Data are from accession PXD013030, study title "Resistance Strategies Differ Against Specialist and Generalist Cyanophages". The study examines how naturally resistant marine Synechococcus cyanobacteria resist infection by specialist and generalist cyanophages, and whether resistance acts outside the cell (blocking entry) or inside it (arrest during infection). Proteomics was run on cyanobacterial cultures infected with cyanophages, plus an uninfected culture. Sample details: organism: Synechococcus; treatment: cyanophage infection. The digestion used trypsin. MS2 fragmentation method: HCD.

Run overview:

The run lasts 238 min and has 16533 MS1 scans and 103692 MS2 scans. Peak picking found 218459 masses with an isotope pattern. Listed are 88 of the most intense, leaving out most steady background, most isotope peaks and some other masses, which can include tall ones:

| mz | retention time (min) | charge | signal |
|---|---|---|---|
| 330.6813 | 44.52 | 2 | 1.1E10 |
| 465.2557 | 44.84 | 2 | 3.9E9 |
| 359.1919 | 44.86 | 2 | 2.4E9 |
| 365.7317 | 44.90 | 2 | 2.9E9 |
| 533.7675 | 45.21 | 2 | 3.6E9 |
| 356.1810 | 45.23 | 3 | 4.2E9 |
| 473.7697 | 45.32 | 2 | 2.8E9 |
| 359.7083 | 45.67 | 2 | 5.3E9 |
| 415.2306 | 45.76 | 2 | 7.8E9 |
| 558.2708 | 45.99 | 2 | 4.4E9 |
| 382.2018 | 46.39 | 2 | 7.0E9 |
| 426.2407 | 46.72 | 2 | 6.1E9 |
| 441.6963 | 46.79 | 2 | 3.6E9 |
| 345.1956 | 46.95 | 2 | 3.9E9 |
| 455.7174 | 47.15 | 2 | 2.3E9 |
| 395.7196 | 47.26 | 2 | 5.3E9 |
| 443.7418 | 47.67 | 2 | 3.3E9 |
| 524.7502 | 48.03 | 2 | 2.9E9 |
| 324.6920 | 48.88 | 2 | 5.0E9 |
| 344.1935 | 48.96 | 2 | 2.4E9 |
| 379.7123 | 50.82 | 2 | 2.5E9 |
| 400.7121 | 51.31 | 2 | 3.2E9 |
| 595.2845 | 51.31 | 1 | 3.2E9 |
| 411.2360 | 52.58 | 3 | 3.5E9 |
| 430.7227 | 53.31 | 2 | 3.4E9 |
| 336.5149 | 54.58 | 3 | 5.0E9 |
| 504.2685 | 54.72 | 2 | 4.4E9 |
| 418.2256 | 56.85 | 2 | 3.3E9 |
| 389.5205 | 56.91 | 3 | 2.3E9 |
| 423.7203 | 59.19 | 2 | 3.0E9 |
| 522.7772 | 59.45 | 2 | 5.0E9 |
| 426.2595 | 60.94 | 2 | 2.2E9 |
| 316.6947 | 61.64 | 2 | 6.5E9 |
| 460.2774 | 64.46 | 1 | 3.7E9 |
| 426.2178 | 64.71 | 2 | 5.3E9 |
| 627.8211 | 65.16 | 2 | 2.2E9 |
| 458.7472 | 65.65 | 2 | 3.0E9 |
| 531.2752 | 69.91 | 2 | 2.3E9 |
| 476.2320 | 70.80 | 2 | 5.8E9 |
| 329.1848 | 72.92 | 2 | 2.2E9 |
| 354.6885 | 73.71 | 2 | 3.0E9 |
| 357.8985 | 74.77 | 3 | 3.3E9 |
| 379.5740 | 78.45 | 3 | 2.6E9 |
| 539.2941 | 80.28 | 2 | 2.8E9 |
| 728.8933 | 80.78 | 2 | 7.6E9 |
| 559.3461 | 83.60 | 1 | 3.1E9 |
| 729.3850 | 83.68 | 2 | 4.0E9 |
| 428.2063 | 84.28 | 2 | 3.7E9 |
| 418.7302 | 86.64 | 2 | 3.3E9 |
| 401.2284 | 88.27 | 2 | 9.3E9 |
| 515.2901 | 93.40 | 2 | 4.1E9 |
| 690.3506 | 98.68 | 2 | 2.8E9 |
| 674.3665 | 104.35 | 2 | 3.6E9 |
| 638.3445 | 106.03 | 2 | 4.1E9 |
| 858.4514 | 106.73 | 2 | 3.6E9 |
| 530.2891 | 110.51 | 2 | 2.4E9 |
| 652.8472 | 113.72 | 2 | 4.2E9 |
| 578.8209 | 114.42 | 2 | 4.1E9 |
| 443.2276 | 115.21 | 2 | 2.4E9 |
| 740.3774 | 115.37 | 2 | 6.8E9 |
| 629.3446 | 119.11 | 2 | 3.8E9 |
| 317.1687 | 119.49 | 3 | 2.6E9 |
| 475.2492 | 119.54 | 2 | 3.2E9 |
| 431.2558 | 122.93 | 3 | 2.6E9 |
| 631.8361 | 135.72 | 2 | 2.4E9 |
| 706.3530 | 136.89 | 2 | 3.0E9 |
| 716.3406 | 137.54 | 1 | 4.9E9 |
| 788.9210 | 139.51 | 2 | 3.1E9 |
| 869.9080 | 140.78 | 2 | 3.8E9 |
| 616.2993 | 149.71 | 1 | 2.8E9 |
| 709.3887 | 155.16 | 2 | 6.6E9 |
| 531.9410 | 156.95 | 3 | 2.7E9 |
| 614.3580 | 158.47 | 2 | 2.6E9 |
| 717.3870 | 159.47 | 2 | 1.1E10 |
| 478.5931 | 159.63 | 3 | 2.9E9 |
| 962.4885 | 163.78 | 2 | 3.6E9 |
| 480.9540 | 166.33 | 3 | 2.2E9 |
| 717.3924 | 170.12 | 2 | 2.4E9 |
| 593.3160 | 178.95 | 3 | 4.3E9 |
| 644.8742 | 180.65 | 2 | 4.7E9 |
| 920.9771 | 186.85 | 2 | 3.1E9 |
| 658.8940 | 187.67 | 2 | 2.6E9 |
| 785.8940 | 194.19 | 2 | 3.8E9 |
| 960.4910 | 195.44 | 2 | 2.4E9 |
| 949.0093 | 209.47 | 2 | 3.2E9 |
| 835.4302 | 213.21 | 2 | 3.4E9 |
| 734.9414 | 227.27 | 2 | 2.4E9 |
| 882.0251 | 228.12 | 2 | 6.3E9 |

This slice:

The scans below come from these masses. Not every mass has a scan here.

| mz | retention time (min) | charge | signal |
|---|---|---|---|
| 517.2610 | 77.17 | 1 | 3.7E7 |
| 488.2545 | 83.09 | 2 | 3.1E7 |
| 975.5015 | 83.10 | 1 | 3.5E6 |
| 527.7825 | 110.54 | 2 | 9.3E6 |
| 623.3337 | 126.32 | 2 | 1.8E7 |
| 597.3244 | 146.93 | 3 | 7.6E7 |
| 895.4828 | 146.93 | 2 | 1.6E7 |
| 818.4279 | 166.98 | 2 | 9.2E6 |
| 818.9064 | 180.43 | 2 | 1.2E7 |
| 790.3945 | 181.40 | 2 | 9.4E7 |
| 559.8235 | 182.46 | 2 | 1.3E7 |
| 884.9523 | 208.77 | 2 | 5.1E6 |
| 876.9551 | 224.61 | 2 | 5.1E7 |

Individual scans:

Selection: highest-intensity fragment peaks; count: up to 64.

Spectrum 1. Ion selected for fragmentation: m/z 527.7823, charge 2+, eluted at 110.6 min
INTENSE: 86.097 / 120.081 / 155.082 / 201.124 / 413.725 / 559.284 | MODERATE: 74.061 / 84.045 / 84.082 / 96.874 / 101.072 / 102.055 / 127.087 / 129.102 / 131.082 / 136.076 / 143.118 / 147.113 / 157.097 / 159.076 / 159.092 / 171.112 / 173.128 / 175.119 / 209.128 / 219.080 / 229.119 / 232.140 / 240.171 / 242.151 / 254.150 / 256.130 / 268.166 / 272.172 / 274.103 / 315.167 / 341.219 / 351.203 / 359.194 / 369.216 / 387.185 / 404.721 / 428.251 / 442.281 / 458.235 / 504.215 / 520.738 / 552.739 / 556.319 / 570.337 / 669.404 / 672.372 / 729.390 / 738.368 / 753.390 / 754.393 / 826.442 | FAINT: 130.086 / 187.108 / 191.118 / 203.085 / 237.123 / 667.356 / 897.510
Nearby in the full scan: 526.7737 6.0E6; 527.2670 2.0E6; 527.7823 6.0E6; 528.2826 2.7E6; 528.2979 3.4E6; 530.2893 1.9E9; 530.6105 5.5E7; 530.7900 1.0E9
Potential peptides: {"DLPGITPEGR": "99%"}
Annotation: imm T at 74.061, imm E-H2O at 84.045, imm L/I at 86.097, imm E at 102.055, int PG-CO at 127.087, int GI-CO at 143.118, int PG at 155.082, int GI at 171.112, y1 at 175.119, a2 at 201.124, b2 at 229.119, y2 at 232.140, int LPG at 268.166, int PGIT at 369.216, y8-H2O^2 at 404.721, y8^2 at 413.725, y4 at 458.235, y5 at 559.284, y6 at 672.372, y7 at 729.390, y8 at 826.442

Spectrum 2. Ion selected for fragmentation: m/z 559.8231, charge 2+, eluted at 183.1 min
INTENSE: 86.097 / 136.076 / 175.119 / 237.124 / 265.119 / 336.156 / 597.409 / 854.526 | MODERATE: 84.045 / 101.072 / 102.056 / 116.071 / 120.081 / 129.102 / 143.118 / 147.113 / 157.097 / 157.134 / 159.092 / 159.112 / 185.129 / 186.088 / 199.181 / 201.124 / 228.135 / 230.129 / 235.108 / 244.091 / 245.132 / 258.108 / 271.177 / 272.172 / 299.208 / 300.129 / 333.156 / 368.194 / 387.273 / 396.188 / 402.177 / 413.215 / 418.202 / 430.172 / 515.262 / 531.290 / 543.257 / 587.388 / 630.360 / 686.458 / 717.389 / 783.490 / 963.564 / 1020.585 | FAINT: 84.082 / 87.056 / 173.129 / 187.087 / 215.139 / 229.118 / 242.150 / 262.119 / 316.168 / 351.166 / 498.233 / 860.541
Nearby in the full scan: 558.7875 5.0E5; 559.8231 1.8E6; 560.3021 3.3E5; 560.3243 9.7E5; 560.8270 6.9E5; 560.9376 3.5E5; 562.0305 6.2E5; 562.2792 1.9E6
Potential peptides: {"TYAWPIVLR": "99%"}
Annotation: imm L/I at 86.097, imm Y at 136.076, imm W at 159.092, y1 at 175.119, int YA at 235.108, a2 at 237.124, b2 at 265.119, y2-NH3 at 271.177, y5^2 at 299.208, b3 at 336.156, y3 at 387.273, y5 at 597.409, y6 at 783.490, y7 at 854.526

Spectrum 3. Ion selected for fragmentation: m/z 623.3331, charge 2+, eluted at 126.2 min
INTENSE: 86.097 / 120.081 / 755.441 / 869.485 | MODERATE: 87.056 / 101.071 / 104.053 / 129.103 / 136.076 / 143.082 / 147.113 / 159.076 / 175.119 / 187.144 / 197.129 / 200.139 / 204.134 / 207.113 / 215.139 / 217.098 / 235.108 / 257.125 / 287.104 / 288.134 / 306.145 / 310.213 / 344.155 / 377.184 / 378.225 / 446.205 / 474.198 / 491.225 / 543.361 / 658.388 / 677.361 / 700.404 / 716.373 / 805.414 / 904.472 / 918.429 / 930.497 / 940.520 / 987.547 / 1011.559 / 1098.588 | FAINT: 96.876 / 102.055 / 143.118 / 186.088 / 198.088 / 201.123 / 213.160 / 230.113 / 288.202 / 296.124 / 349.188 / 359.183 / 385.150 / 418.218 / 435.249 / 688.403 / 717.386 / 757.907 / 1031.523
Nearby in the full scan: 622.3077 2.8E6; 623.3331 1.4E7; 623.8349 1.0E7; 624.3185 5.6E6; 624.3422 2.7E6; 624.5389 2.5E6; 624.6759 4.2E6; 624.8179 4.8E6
Potential peptides: {"FSAANPDAALIR": "99%"}
Annotation: imm L/I at 86.097, imm N at 87.056, imm F at 120.081, int AA at 143.082, int SA at 159.076, y1 at 175.119, int AN at 186.088, a2 at 207.113, b2-H2O at 217.098, int SAA at 230.113, b2 at 235.108, int AAN at 257.125, b3-H2O at 288.134, y2 at 288.202, b3 at 306.145, int SAAN at 344.155, a4 at 349.188, b4 at 377.184, y7^2 at 378.225, y8^2 at 435.249, b5-NH3 at 474.198, b5 at 491.225, y5 at 543.361, y6 at 658.388, y7 at 755.441, y8 at 869.485, y9 at 940.520, y10 at 1011.559, y11 at 1098.588

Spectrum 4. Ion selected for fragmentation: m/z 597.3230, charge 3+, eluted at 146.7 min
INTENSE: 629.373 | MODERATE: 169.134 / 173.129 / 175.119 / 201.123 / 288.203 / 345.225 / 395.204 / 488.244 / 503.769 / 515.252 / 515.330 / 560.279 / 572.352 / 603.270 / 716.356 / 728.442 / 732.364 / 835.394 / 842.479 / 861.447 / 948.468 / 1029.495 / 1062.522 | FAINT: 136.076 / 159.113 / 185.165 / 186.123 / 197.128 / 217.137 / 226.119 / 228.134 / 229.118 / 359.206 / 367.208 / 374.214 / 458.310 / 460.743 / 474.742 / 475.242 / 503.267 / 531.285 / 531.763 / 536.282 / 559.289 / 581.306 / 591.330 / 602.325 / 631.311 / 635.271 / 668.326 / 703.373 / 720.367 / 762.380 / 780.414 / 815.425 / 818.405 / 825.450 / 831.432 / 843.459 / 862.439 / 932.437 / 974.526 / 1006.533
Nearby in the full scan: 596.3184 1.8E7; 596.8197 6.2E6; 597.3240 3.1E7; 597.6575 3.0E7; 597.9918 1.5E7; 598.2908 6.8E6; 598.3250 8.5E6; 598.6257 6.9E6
Potential peptides: {"SLGHPVEDLNVGGGLGIR": "99%"}
Annotation: int PV-CO at 169.134, a2 at 173.129, y1 at 175.119, int PV at 197.128, b2 at 201.123, int LN at 228.134, int VE at 229.118, y2 at 288.203, y3 at 345.225, a4 at 367.208, b4 at 395.204, y4 at 458.310, b9^2 at 474.742, b9^2 M+1 at 475.242, y5 at 515.330, b10^2 at 531.763, y6 at 572.352, b6 at 591.330, y7 at 629.373, int PVEDLN at 668.326, b7 at 720.367, y8 at 728.442, b8 at 835.394, y9 at 842.479, y17-NH3^2 at 843.459, b10 at 1062.522
Probably co-isolated: EGYFPVAPNDTAQDIR (3+, m/z 598.29): y4 at 531.285, y5 at 602.325, y6 at 703.373, y7 at 818.405, y8 at 932.437, y9 at 1029.495

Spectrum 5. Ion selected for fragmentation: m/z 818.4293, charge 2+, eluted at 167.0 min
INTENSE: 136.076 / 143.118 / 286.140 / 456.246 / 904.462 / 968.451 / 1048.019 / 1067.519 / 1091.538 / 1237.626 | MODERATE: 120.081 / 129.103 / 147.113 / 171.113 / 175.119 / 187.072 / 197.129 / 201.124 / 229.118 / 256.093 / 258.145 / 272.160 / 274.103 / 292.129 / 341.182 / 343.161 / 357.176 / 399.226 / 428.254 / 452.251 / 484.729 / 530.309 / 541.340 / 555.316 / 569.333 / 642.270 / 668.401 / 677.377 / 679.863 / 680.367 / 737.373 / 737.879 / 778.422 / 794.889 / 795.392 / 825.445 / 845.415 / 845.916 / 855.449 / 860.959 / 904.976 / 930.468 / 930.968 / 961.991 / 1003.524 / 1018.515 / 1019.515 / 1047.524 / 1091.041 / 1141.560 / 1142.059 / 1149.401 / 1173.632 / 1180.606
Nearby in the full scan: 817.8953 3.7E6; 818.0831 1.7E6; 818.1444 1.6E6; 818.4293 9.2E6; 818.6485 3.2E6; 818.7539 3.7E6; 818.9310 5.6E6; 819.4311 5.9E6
Potential peptides: {"ADVLGIVPEM[+15.9949]VSYAR": "99%"}
Annotation: imm Y at 136.076, y1 at 175.119, b2 at 187.072, a3 at 258.145, b3 at 286.140, b4 at 399.226, a5 at 428.254, b5 at 456.246, y8^2 at 484.729, b6 at 569.333, b7 at 668.401, y8 at 968.451, y9-CH4SO at 1003.524, y9 at 1067.519, y11-CH4SO at 1173.632, y10 at 1180.606, y11 at 1237.626

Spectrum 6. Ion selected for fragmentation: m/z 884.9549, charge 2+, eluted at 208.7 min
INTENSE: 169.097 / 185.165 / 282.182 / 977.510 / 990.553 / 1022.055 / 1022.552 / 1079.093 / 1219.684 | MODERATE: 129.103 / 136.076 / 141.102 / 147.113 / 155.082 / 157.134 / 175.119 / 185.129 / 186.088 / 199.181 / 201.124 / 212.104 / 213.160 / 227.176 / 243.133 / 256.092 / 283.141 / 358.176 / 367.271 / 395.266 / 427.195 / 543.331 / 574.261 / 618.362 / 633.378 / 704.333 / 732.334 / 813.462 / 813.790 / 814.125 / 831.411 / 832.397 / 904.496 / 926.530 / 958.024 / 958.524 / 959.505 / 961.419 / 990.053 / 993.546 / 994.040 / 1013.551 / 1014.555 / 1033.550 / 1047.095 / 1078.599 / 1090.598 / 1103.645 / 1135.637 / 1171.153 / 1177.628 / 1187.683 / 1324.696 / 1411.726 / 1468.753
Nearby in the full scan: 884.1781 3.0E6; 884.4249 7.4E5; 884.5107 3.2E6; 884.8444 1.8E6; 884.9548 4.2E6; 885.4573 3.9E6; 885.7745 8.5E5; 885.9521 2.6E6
Potential peptides: {"ATQGSFSLPFDGW[+15.9949]LVK": "70%"}
Annotation: y1-H2O at 129.103, y1 at 147.113, b2-H2O at 155.082, b3-H2O at 283.141, b4 at 358.176, b5-H2O at 427.195, y4-H2O at 543.331, b6-H2O at 574.261, y5 at 618.362, y8-H2O at 959.505, y8 at 977.510, y9 at 1090.598, y10 at 1177.628, y11 at 1324.696, y12 at 1411.726, y13 at 1468.753

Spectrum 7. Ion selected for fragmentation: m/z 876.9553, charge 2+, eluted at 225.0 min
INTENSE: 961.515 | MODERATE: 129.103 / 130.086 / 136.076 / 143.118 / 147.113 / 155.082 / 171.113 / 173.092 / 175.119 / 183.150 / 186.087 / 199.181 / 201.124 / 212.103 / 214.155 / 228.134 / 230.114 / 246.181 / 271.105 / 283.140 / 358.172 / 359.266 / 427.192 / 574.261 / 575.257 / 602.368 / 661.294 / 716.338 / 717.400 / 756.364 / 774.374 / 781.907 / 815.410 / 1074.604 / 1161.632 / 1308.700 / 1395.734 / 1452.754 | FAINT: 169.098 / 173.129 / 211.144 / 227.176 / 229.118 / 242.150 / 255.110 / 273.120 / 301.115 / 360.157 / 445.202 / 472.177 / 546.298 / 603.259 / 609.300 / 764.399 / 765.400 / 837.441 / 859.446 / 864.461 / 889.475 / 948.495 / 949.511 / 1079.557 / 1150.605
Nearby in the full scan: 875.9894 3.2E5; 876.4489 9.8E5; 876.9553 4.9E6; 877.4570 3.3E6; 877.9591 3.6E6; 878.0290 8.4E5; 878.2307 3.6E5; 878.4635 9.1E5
Potential peptides: {"ATQGSFSLPFDGWLVK": "99%"}
Annotation: y1-H2O at 129.103, y1-NH3 at 130.086, y1 at 147.113, b2-H2O at 155.082, b2 at 173.092, int SL-CO at 173.129, int LP-CO at 183.150, int QG at 186.087, int SL at 201.124, int LP at 211.144, int TQ-H2O at 212.103, int TQ at 230.114, y2 at 246.181, int QGS-H2O at 255.110, int QGS at 273.120, b3-H2O at 283.140, b4 at 358.172, y3 at 359.266, int PFD at 360.157, b5-H2O at 427.192, b5 at 445.202, b6-H2O at 574.261, y5 at 602.368, int PFDGW at 603.259, b7-H2O at 661.294, int PFDGWL at 716.338, y6 at 717.400, b8-H2O at 774.374, y14-H2O^2 at 781.907, y7 at 864.461, y8 at 961.515, y9 at 1074.604, y10 at 1161.632, y11 at 1308.700, y12 at 1395.734, y13 at 1452.754

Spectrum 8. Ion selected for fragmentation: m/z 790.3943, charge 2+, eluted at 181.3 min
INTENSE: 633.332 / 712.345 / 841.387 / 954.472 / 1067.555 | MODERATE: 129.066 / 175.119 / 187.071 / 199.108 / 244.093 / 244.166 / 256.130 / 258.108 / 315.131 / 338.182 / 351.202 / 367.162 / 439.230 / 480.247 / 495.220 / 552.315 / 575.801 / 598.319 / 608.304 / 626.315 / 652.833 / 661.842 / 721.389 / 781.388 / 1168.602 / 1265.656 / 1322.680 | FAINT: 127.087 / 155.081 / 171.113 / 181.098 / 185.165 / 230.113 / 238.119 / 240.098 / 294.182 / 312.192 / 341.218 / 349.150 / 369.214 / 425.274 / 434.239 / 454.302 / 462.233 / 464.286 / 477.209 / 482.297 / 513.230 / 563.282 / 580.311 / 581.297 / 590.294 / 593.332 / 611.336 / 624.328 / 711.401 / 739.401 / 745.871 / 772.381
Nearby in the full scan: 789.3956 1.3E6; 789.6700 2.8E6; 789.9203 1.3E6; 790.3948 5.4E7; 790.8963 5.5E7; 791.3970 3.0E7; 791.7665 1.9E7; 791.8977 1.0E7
Potential peptides: {"AGEGPTLLEC[+57.0215]LTYR": "99%"}
Annotation: int GP-CO at 127.087, b2 at 129.066, int GP at 155.081, int PT-CO at 171.113, y1 at 175.119, int PT-H2O at 181.098, int GE at 187.071, int PT at 199.108, a3 at 230.113, int GPT-H2O at 238.119, b3-H2O at 240.098, int GEG at 244.093, int GPT at 256.130, b3 at 258.108, int PTL-H2O at 294.182, int PTL at 312.192, b4 at 315.131, y2 at 338.182, int GPTL at 369.214, int PTLL at 425.274, y3 at 439.230, b6-H2O at 495.220, b6 at 513.230, y4 at 552.315, y9-H2O^2 at 575.801, a7 at 598.319, b7-H2O at 608.304, y10-H2O^2 at 624.328, b7 at 626.315, y10^2 at 633.332, y11-H2O^2 at 652.833, y11^2 at 661.842, a8 at 711.401, y5 at 712.345, b8-H2O at 721.389, b8 at 739.401, y13-H2O^2 at 745.871, prec-H2O^2 at 781.388, y6 at 841.387, y7 at 954.472, y8 at 1067.555, y9 at 1168.602, y10 at 1265.656, y11 at 1322.680

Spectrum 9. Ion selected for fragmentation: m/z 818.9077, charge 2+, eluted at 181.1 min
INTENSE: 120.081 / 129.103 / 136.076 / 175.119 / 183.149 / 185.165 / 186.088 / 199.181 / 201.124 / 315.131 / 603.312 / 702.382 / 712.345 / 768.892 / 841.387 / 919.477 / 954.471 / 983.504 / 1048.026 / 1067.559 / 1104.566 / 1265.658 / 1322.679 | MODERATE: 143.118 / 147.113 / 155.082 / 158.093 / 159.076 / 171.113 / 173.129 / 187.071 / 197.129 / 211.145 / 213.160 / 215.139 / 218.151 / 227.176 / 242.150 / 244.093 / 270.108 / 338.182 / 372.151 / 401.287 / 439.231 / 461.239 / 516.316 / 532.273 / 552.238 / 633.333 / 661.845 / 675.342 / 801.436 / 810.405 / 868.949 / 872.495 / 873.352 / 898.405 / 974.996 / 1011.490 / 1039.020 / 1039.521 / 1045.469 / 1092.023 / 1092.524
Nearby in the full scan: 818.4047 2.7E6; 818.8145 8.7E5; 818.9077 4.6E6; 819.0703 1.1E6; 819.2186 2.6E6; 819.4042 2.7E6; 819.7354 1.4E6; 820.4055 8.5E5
Compared with scan 8, the neutral mass is about 57.03 Da heavier. The peaks in common include scan 8's y5, y6, y7, y8, y10, y10^2, y11 and y11^2. Shifted by that mass: scan 8's b2 to 186.088, b3 to 315.131, b4 to 372.151.
Potential peptides: {"[+57.0215]-AGEGPTLLEC[+57.0215]LTYR": "70%"}
Annotation: imm Y at 136.076, a2 at 158.093, y1 at 175.119, b2 at 186.088, int GEG at 244.093, b3 at 315.131, y2 at 338.182, b4 at 372.151, y3 at 439.231, b6-H2O at 552.238, y10^2 at 633.333, y11^2 at 661.845, y5 at 712.345, y6 at 841.387, y7 at 954.471, y8 at 1067.559, y10 at 1265.658, y11 at 1322.679

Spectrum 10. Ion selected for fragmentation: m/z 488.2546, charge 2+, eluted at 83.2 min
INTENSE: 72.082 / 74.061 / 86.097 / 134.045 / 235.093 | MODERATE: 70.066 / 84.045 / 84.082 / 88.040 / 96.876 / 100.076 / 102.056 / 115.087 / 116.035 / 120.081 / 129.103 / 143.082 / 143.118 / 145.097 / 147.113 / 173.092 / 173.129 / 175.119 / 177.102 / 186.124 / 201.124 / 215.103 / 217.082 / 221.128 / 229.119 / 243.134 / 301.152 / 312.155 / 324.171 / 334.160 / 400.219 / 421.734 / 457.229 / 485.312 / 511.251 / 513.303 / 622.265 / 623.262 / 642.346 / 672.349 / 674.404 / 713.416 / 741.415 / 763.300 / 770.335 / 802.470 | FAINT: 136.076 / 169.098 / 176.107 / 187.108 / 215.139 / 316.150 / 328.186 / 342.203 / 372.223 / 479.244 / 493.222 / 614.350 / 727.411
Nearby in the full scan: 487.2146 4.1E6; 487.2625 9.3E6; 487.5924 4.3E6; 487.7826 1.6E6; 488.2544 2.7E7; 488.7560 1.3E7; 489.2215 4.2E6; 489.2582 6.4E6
Potential peptides: {"GKDVIEVTD": "99%"}
Annotation: imm V at 72.082, imm T at 74.061, imm E-H2O at 84.045, imm K-NH3 at 84.082, imm L/I at 86.097, imm D at 88.040, imm E at 102.056, y1-H2O at 116.035, y1 at 134.045, b2-NH3 at 169.098, int VT-CO at 173.129, b2 at 186.124, int DV-CO at 187.108, int VT at 201.124, int DV at 215.103, int IE-CO at 215.139, y2-H2O at 217.082, int EV at 229.119, y2 at 235.093, int IE at 243.134, b3 at 301.152, y3-H2O at 316.150, int DVI at 328.186, y3 at 334.160, int VIE at 342.203, a4 at 372.223, b4 at 400.219, b8^2 at 421.734, int DVIE at 457.229, prec-H2O^2 at 479.244, a5 at 485.312, b5 at 513.303, a6 at 614.350, b6 at 642.346, a7 at 713.416, b7 at 741.415

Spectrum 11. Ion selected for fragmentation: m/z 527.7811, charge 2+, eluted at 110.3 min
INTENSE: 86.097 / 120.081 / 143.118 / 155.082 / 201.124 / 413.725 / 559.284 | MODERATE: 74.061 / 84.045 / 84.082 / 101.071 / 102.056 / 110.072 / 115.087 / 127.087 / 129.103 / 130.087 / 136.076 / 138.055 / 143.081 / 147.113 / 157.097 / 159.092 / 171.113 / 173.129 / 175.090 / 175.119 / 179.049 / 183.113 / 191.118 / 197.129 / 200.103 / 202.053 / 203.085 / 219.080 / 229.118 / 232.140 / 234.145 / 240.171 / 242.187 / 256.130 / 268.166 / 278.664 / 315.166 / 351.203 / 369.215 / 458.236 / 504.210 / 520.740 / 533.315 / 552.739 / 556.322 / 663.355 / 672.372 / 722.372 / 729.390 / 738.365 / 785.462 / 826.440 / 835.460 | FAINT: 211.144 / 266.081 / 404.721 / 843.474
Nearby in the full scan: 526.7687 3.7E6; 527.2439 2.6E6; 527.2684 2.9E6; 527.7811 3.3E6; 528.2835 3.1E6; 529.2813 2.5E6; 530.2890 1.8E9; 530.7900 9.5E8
The same precursor as scan 1 and at about the same time. Recurring here: scan 1's y1, y2, y4, y5, y6, y7, y8 and y8^2.
Potential peptides: {"DLPGITPEGR": "99%"}
Annotation: imm T at 74.061, imm E-H2O at 84.045, imm L/I at 86.097, imm E at 102.056, int PG-CO at 127.087, int GI-CO at 143.118, int PG at 155.082, int GI at 171.113, y1 at 175.119, a2 at 201.124, int LP at 211.144, b2 at 229.118, y2 at 232.140, int LPG at 268.166, int PGIT at 369.215, y8-H2O^2 at 404.721, y8^2 at 413.725, y4 at 458.236, y5 at 559.284, y6 at 672.372, y7 at 729.390, y8 at 826.440

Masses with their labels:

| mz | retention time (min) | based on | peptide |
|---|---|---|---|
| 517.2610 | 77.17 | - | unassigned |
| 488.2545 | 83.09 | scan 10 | GKDVIEVTD |
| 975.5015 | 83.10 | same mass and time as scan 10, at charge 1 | GKDVIEVTD |
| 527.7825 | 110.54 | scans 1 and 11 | DLPGITPEGR |
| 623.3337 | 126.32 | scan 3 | FSAANPDAALIR |
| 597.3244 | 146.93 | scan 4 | SLGHPVEDLNVGGGLGIR |
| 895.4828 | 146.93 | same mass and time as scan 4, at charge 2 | SLGHPVEDLNVGGGLGIR |
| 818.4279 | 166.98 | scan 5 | ADVLGIVPEM[+15.9949]VSYAR |
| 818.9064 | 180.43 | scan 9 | [+57.0215]-AGEGPTLLEC[+57.0215]LTYR (uncertain) |
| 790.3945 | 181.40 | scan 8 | AGEGPTLLEC[+57.0215]LTYR |
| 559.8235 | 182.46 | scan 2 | TYAWPIVLR |
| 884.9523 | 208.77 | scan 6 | ATQGSFSLPFDGW[+15.9949]LVK (uncertain) |
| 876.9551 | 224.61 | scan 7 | ATQGSFSLPFDGWLVK |